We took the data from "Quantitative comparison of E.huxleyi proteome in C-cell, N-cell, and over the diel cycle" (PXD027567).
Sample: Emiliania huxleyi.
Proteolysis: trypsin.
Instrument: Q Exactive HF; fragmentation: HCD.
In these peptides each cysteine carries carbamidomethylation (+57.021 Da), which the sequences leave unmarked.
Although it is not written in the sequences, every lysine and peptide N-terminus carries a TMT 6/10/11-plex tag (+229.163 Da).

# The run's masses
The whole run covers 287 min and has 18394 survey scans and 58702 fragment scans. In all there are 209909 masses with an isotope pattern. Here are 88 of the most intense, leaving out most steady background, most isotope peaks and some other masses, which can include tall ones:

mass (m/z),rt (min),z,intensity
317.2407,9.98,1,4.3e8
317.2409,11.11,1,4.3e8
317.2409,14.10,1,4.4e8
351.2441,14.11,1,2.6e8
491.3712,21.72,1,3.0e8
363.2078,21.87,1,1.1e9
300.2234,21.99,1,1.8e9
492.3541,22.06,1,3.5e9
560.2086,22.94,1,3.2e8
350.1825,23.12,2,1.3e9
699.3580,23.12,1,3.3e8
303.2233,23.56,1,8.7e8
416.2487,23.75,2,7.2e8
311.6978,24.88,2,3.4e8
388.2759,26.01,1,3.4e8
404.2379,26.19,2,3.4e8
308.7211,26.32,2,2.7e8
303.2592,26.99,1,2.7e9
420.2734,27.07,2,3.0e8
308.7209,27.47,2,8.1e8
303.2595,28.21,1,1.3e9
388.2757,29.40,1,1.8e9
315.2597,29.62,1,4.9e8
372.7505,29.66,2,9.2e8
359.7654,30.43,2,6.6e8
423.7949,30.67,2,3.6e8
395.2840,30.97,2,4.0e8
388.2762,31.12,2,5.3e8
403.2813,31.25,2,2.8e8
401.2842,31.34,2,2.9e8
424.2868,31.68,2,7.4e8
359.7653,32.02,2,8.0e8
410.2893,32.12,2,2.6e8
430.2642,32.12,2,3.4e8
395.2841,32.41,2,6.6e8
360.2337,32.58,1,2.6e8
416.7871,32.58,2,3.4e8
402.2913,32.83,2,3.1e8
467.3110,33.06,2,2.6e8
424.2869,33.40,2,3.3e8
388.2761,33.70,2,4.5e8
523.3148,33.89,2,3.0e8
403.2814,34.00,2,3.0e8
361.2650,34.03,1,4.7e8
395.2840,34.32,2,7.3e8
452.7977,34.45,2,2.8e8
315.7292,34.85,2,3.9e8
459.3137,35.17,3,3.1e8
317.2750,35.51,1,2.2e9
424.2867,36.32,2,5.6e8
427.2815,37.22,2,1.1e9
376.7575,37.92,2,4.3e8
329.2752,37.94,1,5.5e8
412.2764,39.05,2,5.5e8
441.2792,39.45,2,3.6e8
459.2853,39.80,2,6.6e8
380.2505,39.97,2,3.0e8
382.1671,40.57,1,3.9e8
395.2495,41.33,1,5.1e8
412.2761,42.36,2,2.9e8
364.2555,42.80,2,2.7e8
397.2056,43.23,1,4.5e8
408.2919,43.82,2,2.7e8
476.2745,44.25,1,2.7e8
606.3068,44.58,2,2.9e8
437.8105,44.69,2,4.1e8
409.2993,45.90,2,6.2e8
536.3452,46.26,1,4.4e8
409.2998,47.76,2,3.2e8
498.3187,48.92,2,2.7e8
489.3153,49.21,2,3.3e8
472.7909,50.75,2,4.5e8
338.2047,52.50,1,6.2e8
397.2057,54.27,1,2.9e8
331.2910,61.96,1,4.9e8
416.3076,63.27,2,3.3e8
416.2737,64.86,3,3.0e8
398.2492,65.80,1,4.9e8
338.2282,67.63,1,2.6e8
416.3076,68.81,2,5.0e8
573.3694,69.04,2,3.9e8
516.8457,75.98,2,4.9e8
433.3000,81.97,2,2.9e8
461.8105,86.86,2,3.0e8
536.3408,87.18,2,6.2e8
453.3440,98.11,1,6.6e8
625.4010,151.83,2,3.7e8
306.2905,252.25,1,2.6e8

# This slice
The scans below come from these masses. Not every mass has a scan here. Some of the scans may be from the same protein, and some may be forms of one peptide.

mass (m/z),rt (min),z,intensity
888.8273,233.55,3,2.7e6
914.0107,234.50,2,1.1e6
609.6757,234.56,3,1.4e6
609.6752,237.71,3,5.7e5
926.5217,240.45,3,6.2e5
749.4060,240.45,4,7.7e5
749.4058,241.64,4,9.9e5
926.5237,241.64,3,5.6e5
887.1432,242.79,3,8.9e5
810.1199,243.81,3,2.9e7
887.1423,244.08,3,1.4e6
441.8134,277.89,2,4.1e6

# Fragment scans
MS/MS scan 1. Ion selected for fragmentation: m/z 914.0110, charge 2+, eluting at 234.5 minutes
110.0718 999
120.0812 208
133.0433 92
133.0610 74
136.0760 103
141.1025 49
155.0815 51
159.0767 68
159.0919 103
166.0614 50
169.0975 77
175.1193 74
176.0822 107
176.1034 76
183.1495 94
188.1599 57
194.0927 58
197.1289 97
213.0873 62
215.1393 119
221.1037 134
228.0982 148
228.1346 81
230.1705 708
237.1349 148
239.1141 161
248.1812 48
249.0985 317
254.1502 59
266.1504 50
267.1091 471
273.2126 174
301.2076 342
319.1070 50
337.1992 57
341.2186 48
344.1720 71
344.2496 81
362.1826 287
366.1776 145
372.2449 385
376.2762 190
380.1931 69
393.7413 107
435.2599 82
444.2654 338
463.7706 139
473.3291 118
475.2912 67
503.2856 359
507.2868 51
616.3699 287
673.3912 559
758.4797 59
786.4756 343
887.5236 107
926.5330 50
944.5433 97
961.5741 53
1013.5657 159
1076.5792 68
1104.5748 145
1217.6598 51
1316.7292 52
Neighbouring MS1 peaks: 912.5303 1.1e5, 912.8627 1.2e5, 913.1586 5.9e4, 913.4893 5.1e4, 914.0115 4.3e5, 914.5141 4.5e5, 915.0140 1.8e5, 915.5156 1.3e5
Putative peptide: AAMLGITGCLVHEIL
Assignment confidence: 0.50
Close rivals: AAMLGITGCLVHELL, probability 0.50
Fragment annotation (top candidate):
110.0718: H immonium
133.0433: C(cam) immonium
159.0767: int(TG)
197.1289: int(IT-H2O)
215.1393: int(IT)
230.1705: intact tag
237.1349: int(VH)
239.1141: int(HE-CO)
249.0985: int(HE-H2O)
267.1091: int(HE)
273.2126: a(1)
301.2076: b(1)
319.1070: int(TGC)
344.2496: a(2)
362.1826: int(HEI-H2O)
366.1776: int(VHE)
372.2449: b(2)
380.1931: int(HEI)
475.2912: a(3)
503.2856: b(3)
616.3699: b(4)
673.3912: b(5)
758.4797: a(6)
786.4756: b(6)
887.5236: b(7)
926.5330: b(8)-H2O
944.5433: b(8)
1076.5792: a(9)
1104.5748: b(9)
1217.6598: b(10)
1316.7292: b(11)

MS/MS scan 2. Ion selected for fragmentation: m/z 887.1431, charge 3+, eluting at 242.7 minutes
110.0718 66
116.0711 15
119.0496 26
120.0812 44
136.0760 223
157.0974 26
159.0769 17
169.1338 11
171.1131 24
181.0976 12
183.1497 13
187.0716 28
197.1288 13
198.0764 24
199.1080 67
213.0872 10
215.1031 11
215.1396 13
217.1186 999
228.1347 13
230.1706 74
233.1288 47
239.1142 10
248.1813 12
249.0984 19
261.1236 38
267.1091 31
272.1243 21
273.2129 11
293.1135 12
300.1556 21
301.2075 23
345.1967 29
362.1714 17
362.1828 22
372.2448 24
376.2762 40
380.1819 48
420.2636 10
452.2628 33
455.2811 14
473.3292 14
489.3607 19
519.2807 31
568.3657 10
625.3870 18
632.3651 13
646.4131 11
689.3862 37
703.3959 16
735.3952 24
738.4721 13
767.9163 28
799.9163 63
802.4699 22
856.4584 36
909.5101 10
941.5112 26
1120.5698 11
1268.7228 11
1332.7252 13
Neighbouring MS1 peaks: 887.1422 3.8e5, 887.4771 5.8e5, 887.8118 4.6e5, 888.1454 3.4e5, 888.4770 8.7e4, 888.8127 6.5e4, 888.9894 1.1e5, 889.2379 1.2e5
Putative peptide: AAM[Oxidation]LGITGCLVHEILGVDALYPT
Assignment confidence: 0.50
Close rivals: AAM[Oxidation]LGITGCLVHELLGVDALYPT, probability 0.50
Fragment annotation (top candidate):
110.0718: H immonium
136.0760: Y immonium
157.0974: int(GV)
159.0769: int(TG)
171.1131: int(LG)
187.0716: int(DA)
197.1288: int(IT-H2O)
199.1080: y(2)-H2O
215.1031: int(VD)
215.1396: int(IT)
217.1186: y(2)
230.1706: intact tag
233.1288: int(YP-CO)
239.1142: int(HE-CO)
249.0984: int(HE-H2O)
261.1236: int(YP)
267.1091: int(HE)
272.1243: int(GVD)
273.2129: a(1)
300.1556: int(DAL)
301.2075: b(1)
362.1714: y(3)-H2O
372.2448: b(2)
380.1819: y(3)
455.2811: b(3)-CH4SO
519.2807: b(3)
568.3657: b(4)-CH4SO
625.3870: b(5)-CH4SO
632.3651: b(4)
689.3862: b(5)
735.3952: b(12)²⁺
738.4721: b(6)-CH4SO
799.9163: b(13)²⁺
802.4699: b(6)
856.4584: b(14)²⁺
941.5112: b(16)²⁺
1120.5698: b(9)
1268.7228: b(11)-CH4SO
1332.7252: b(11)

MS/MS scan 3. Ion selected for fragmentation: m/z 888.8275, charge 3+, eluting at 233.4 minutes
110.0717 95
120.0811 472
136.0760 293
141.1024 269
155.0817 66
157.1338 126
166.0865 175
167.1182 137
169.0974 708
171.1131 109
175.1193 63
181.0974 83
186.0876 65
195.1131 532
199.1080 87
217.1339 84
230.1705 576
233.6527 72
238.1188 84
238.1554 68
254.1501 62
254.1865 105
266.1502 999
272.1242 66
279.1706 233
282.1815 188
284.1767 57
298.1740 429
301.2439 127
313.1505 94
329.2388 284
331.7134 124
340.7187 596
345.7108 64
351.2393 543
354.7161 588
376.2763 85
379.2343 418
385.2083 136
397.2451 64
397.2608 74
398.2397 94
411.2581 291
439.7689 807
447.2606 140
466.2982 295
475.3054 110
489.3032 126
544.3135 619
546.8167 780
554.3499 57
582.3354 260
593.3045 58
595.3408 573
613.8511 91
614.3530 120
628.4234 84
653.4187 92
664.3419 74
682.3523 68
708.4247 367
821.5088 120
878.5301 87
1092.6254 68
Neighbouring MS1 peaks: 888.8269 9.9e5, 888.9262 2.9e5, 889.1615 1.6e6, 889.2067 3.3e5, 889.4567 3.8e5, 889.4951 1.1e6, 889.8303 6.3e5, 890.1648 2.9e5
Putative peptide: VHEILGVDALYPTGGLGGAAPPAIF
Assignment confidence: 0.50
Close rivals: VHELLGVDALYPTGGLGGAAPPAIF, probability 0.50
Fragment annotation (top candidate):
110.0717: H immonium
120.0811: F immonium
136.0760: Y immonium
141.1024: int(AP-CO)
166.0865: y(1)
167.1182: int(PP-CO)
169.0974: int(AP)
171.1131: int(LG)
181.0974: int(PT-H2O)
186.0876: int(GGA)
195.1131: int(PP)
199.1080: int(PT)
230.1705: intact tag
233.6527: b(2)²⁺
266.1502: int(APP)
272.1242: int(GVD)
279.1706: y(2)
282.1815: int(PAI)
298.1740: b(3)²⁺
301.2439: a(1)
313.1505: int(PTGG)
329.2388: b(1)
345.7108: b(4)-H2O²⁺
354.7161: b(4)²⁺
379.2343: int(PPAI)
385.2083: int(LGVD)
411.2581: b(5)²⁺
439.7689: b(6)²⁺
447.2606: y(4)
466.2982: b(2)
489.3032: b(7)²⁺
544.3135: y(5)
546.8167: b(8)²⁺
582.3354: b(9)²⁺
595.3408: b(3)
708.4247: b(4)
821.5088: b(5)
878.5301: b(6)
1092.6254: b(8)

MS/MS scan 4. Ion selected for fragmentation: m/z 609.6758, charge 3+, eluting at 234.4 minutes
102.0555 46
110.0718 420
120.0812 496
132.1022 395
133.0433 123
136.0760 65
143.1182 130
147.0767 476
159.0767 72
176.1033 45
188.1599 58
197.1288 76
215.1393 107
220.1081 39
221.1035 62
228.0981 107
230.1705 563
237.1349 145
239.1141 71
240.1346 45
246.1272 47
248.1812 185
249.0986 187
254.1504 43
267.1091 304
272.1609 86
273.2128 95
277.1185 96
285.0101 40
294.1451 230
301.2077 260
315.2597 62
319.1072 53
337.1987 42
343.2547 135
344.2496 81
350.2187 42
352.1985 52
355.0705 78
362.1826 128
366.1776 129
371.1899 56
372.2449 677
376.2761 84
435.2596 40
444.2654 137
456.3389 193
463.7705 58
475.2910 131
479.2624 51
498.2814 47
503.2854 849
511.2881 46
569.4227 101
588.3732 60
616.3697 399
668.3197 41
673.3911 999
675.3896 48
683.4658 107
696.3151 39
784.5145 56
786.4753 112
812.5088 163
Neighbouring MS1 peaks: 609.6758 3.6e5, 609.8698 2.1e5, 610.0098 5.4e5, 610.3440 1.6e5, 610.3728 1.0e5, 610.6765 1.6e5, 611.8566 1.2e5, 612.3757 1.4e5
Putative peptide: AAMLGITGCLVHEIL
Assignment confidence: 0.50
Close rivals: AAMLGITGCLVHELL, probability 0.50
Fragment annotation (top candidate):
102.0555: E immonium
110.0718: H immonium
132.1022: y(1)
133.0433: C(cam) immonium
159.0767: int(TG)
197.1288: int(IT-H2O)
215.1393: int(IT)
230.1705: intact tag
237.1349: int(VH)
239.1141: int(HE-CO)
249.0986: int(HE-H2O)
254.1504: int(GIT-H2O)
267.1091: int(HE)
272.1609: int(GIT)
273.2128: a(1)
301.2077: b(1)
319.1072: int(TGC)
344.2496: a(2)
350.2187: int(LVH)
366.1776: int(VHE)
372.2449: b(2)
475.2910: a(3)
479.2624: int(LVHE)
503.2854: b(3)
511.2881: y(4)
588.3732: a(4)
616.3697: b(4)
673.3911: b(5)
786.4753: b(6)

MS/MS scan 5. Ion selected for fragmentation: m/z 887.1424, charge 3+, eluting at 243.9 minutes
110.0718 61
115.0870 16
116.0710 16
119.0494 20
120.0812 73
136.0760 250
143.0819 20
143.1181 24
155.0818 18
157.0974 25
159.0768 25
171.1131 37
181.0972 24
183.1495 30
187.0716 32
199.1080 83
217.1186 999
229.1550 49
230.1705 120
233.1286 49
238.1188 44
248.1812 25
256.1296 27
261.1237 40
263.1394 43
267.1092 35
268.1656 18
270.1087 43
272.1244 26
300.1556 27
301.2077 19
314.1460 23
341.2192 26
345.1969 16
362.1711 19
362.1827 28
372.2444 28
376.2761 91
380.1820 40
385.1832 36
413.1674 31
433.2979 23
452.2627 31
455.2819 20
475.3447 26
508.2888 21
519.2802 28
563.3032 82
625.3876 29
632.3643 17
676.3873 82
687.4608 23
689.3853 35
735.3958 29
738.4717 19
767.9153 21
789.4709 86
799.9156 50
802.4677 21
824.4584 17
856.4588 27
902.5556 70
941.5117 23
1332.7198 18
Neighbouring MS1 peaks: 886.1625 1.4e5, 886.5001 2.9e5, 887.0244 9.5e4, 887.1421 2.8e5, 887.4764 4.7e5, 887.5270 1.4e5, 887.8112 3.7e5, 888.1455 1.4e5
Putative peptide: AAM[Oxidation]LGITGCLVHEILGVDALYPT
Assignment confidence: 0.50
Close rivals: AAM[Oxidation]LGITGCLVHELLGVDALYPT, probability 0.50
Fragment annotation (top candidate):
110.0718: H immonium
136.0760: Y immonium
143.1181: int(LG-CO)
157.0974: int(GV)
159.0768: int(TG)
171.1131: int(LG)
187.0716: int(DA)
199.1080: y(2)-H2O
217.1186: y(2)
230.1705: intact tag
233.1286: int(YP-CO)
261.1237: int(YP)
267.1092: int(HE)
272.1244: int(GVD)
300.1556: int(DAL)
301.2077: b(1)
362.1711: y(3)-H2O
372.2444: b(2)
380.1820: y(3)
455.2819: b(3)-CH4SO
519.2802: b(3)
625.3876: b(5)-CH4SO
632.3643: b(4)
689.3853: b(5)
735.3958: b(12)²⁺
738.4717: b(6)-CH4SO
799.9156: b(13)²⁺
802.4677: b(6)
856.4588: b(14)²⁺
941.5117: b(16)²⁺
1332.7198: b(11)

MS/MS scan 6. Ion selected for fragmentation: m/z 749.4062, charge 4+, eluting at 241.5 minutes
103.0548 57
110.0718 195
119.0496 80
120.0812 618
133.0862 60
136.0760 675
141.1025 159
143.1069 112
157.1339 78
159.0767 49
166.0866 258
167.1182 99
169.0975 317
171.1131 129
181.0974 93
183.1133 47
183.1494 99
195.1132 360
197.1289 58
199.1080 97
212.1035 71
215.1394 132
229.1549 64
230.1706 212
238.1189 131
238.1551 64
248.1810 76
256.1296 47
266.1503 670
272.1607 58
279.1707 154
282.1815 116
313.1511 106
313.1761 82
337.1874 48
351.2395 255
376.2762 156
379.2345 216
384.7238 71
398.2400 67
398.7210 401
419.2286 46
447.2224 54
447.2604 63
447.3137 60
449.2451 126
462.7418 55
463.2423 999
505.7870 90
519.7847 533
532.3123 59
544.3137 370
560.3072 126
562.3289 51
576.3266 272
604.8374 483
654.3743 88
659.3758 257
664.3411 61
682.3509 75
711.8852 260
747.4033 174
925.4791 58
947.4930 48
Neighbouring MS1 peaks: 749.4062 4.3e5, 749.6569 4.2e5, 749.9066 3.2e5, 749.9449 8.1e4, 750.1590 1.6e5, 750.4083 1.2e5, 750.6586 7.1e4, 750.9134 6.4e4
Putative peptide: GCLVHEILGVDALYPTGGLGGAAPPAIF
Assignment confidence: 0.50
Close rivals: GCLVHELLGVDALYPTGGLGGAAPPAIF, probability 0.50
Fragment annotation (top candidate):
110.0718: H immonium
120.0812: F immonium
136.0760: Y immonium
141.1025: int(AP-CO)
159.0767: int(TG)
166.0866: y(1)
167.1182: int(PP-CO)
169.0975: int(AP)
171.1131: int(LG)
181.0974: int(PT-H2O)
195.1132: int(PP)
199.1080: int(PT)
230.1706: intact tag
238.1189: int(PTG-H2O)
256.1296: int(PTG)
266.1503: int(APP)
279.1707: y(2)
282.1815: int(PAI)
313.1511: int(PTGG)
337.1874: int(AAPP)
379.2345: int(PPAI)
398.7210: b(5)²⁺
419.2286: a(2)
447.2224: b(2)
447.2604: y(4)
463.2423: b(6)²⁺
519.7847: b(7)²⁺
532.3123: a(3)
544.3137: y(5)
560.3072: b(3)
576.3266: b(8)²⁺
604.8374: b(9)²⁺
654.3743: b(10)²⁺
659.3758: b(4)
711.8852: b(11)²⁺
747.4033: b(12)²⁺
925.4791: b(6)

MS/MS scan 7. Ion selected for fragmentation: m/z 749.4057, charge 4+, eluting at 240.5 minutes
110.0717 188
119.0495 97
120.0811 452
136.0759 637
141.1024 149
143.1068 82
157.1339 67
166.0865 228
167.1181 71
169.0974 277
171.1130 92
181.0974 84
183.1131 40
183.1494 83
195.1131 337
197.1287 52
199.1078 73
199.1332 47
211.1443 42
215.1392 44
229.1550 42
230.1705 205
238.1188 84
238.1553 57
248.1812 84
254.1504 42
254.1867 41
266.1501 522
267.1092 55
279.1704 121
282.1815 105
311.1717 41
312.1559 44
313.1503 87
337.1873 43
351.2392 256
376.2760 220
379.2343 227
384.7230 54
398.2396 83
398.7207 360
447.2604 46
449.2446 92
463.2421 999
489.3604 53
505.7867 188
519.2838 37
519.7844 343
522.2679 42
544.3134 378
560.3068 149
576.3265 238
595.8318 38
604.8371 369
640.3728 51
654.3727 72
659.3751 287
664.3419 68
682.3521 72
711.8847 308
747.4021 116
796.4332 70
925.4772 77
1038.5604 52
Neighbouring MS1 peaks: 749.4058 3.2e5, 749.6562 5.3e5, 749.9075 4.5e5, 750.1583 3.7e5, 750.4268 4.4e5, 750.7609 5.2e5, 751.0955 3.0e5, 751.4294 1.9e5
Putative peptide: GCLVHEILGVDALYPTGGLGGAAPPAIF
Assignment confidence: 0.50
Close rivals: GCLVHELLGVDALYPTGGLGGAAPPAIF, probability 0.50
Fragment annotation (top candidate):
110.0717: H immonium
120.0811: F immonium
136.0759: Y immonium
141.1024: int(AP-CO)
166.0865: y(1)
167.1181: int(PP-CO)
169.0974: int(AP)
171.1130: int(LG)
181.0974: int(PT-H2O)
195.1131: int(PP)
199.1078: int(PT)
230.1705: intact tag
266.1501: int(APP)
267.1092: int(HE)
279.1704: y(2)
282.1815: int(PAI)
313.1503: int(PTGG)
337.1873: int(AAPP)
379.2343: int(PPAI)
398.7207: b(5)²⁺
447.2604: y(4)
463.2421: b(6)²⁺
519.7844: b(7)²⁺
544.3134: y(5)
560.3068: b(3)
576.3265: b(8)²⁺
595.8318: b(9)-H2O²⁺
604.8371: b(9)²⁺
654.3727: b(10)²⁺
659.3751: b(4)
711.8847: b(11)²⁺
747.4021: b(12)²⁺
796.4332: b(5)
925.4772: b(6)
1038.5604: b(7)

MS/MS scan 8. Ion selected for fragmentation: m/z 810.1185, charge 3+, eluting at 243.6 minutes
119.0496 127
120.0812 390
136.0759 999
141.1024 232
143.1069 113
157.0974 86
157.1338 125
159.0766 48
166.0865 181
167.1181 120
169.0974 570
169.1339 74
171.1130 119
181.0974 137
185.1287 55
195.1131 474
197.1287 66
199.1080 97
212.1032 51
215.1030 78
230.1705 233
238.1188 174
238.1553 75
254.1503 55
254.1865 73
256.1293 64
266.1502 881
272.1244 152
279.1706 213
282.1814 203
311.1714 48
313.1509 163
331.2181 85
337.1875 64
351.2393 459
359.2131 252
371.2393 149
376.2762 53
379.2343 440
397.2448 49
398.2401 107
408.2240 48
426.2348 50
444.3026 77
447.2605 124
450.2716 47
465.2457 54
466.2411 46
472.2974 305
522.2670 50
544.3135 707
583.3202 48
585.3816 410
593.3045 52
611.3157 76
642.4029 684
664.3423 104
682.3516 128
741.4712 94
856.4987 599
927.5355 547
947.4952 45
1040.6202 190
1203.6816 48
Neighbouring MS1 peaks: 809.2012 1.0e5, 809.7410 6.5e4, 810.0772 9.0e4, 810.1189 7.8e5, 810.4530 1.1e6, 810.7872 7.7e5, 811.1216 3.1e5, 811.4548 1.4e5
Putative peptide: EILGVDALYPTGGLGGAAPPAIF
Assignment confidence: 0.50
Close rivals: ELLGVDALYPTGGLGGAAPPAIF, probability 0.50
Fragment annotation (top candidate):
120.0812: F immonium
136.0759: Y immonium
141.1024: int(AP-CO)
157.0974: int(GV)
157.1338: int(AL-CO)
159.0766: int(TG)
166.0865: y(1)
167.1181: int(PP-CO)
169.0974: int(AP)
171.1130: int(LG)
181.0974: int(PT-H2O)
185.1287: int(AL)
195.1131: int(PP)
199.1080: int(PT)
215.1030: int(VD)
230.1705: intact tag
238.1188: int(PTG-H2O)
256.1293: int(PTG)
266.1502: int(APP)
272.1244: int(GVD)
279.1706: y(2)
282.1814: int(PAI)
313.1509: int(PTGG)
331.2181: a(1)
337.1875: int(AAPP)
359.2131: b(1)
379.2343: int(PPAI)
426.2348: int(PTGGL)
444.3026: a(2)
447.2605: y(4)
472.2974: b(2)
544.3135: y(5)
585.3816: b(3)
642.4029: b(4)
741.4712: b(5)
856.4987: b(6)
927.5355: b(7)
1040.6202: b(8)
1203.6816: b(9)

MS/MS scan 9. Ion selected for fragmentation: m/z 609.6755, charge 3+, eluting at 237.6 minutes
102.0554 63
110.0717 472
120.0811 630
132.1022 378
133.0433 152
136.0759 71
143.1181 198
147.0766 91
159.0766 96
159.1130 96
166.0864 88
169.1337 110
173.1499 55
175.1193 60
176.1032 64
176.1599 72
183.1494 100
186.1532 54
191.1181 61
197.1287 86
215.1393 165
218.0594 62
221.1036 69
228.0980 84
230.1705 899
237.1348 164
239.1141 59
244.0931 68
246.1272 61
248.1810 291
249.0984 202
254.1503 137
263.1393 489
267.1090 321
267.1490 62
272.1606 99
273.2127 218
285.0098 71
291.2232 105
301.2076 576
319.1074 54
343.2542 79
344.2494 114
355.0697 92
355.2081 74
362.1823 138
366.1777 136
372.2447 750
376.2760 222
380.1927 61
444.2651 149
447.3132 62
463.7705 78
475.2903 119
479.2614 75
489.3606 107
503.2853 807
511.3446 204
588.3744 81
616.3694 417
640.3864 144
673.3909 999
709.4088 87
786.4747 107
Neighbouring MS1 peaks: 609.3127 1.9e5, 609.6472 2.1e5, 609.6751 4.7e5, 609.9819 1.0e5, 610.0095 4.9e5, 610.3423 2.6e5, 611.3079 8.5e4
Putative peptide: AAMLGITGCLVHEIL
Assignment confidence: 0.50
Close rivals: AAMLGITGCLVHELL, probability 0.50
Fragment annotation (top candidate):
102.0554: E immonium
110.0717: H immonium
132.1022: y(1)
133.0433: C(cam) immonium
159.0766: int(TG)
197.1287: int(IT-H2O)
215.1393: int(IT)
218.0594: int(GC)
230.1705: intact tag
237.1348: int(VH)
239.1141: int(HE-CO)
249.0984: int(HE-H2O)
254.1503: int(GIT-H2O)
267.1090: int(HE)
272.1606: int(GIT)
273.2127: a(1)
301.2076: b(1)
319.1074: int(TGC)
344.2494: a(2)
362.1823: int(HEI-H2O)
366.1777: int(VHE)
372.2447: b(2)
380.1927: int(HEI)
475.2903: a(3)
479.2614: int(LVHE)
503.2853: b(3)
588.3744: a(4)
616.3694: b(4)
673.3909: b(5)
786.4747: b(6)

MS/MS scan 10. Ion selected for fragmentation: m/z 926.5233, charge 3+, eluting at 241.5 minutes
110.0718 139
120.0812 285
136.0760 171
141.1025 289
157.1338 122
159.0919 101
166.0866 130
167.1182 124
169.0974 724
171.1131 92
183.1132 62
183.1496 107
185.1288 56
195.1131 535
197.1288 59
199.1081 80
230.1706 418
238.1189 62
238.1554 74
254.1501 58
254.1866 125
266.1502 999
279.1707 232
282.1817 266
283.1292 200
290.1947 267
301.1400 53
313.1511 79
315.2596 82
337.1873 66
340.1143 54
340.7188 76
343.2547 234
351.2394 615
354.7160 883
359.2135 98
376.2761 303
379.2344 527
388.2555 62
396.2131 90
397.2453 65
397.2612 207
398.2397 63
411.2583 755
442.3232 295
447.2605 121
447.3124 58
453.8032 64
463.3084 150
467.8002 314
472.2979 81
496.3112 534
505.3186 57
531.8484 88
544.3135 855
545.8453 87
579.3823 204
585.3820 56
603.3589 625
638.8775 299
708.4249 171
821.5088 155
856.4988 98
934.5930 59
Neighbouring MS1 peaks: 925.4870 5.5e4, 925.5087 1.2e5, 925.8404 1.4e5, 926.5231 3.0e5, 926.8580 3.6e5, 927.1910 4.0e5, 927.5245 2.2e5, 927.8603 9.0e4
Putative peptide: LVHEILGVDALYPTGGLGGAAPPAIF
Assignment confidence: 0.50
Close rivals: LVHELLGVDALYPTGGLGGAAPPAIF, probability 0.50
Fragment annotation (top candidate):
110.0718: H immonium
120.0812: F immonium
136.0760: Y immonium
141.1025: int(AP-CO)
157.1338: int(AL-CO)
166.0866: y(1)
167.1182: int(PP-CO)
169.0974: int(AP)
171.1131: int(LG)
185.1288: int(AL)
195.1131: int(PP)
199.1081: int(PT)
230.1706: intact tag
266.1502: int(APP)
279.1707: y(2)
282.1817: int(PAI)
290.1947: b(3)²⁺
313.1511: int(PTGG)
315.2596: a(1)
337.1873: int(AAPP)
343.2547: b(1)
354.7160: b(4)²⁺
379.2344: int(PPAI)
411.2583: b(5)²⁺
442.3232: b(2)
447.2605: y(4)
467.8002: b(6)²⁺
496.3112: b(7)²⁺
544.3135: y(5)
545.8453: b(8)²⁺
579.3823: b(3)
603.3589: b(9)²⁺
638.8775: b(10)²⁺
708.4249: b(4)
821.5088: b(5)
934.5930: b(6)

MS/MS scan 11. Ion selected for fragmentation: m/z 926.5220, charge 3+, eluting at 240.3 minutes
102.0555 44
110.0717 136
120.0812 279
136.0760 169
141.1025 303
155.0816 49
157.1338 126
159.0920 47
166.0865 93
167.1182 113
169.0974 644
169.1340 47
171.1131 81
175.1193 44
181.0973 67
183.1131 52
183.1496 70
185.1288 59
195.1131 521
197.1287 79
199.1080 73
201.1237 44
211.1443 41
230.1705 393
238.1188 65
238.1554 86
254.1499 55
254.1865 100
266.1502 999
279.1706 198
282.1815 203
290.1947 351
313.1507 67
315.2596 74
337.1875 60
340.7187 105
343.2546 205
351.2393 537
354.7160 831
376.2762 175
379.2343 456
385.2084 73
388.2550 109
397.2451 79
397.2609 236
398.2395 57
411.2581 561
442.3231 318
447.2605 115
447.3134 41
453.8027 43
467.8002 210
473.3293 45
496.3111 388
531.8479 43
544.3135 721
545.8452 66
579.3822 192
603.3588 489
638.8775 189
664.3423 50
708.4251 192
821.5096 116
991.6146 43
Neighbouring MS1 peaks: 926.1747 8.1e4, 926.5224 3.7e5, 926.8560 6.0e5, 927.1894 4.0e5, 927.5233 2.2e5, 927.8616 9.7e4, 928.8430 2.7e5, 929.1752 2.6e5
Putative peptide: LVHEILGVDALYPTGGLGGAAPPAIF
Assignment confidence: 0.50
Close rivals: LVHELLGVDALYPTGGLGGAAPPAIF, probability 0.50
Fragment annotation (top candidate):
102.0555: E immonium
110.0717: H immonium
120.0812: F immonium
136.0760: Y immonium
141.1025: int(AP-CO)
157.1338: int(AL-CO)
166.0865: y(1)
167.1182: int(PP-CO)
169.0974: int(AP)
171.1131: int(LG)
181.0973: int(PT-H2O)
185.1288: int(AL)
195.1131: int(PP)
199.1080: int(PT)
230.1705: intact tag
266.1502: int(APP)
279.1706: y(2)
282.1815: int(PAI)
290.1947: b(3)²⁺
313.1507: int(PTGG)
315.2596: a(1)
337.1875: int(AAPP)
343.2546: b(1)
354.7160: b(4)²⁺
379.2343: int(PPAI)
385.2084: int(LGVD)
411.2581: b(5)²⁺
442.3231: b(2)
447.2605: y(4)
467.8002: b(6)²⁺
496.3111: b(7)²⁺
544.3135: y(5)
545.8452: b(8)²⁺
579.3822: b(3)
603.3588: b(9)²⁺
638.8775: b(10)²⁺
708.4251: b(4)
821.5096: b(5)
991.6146: b(7)

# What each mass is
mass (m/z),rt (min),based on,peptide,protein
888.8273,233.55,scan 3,VHEILGVDALYPTGGLGGAAPPAIF (I or L uncertain),Lhcf32
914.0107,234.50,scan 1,AAMLGITGCLVHEIL (I or L uncertain),Lhcf32
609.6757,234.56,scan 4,AAMLGITGCLVHEIL (I or L uncertain),Lhcf32
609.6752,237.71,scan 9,AAMLGITGCLVHEIL (I or L uncertain),Lhcf32
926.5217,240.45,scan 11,LVHEILGVDALYPTGGLGGAAPPAIF (I or L uncertain),Lhcf32
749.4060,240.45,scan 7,GCLVHEILGVDALYPTGGLGGAAPPAIF (I or L uncertain),Lhcf32
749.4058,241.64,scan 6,GCLVHEILGVDALYPTGGLGGAAPPAIF (I or L uncertain),Lhcf32
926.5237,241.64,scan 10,LVHEILGVDALYPTGGLGGAAPPAIF (I or L uncertain),Lhcf32
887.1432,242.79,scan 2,AAM[Oxidation]LGITGCLVHEILGVDALYPT (I or L uncertain),Lhcf32
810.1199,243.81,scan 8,EILGVDALYPTGGLGGAAPPAIF (I or L uncertain),Lhcf32
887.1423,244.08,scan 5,AAM[Oxidation]LGITGCLVHEILGVDALYPT (I or L uncertain),Lhcf32
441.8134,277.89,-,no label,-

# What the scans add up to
- Scans 1, 2, 3, 4, 5, 6, 7, 8, 9, 10 and 11: 6 peptides of Light harvesting protein (Lhcf32, R1CP00). These scans cover residues 187-221 of its 221 residues.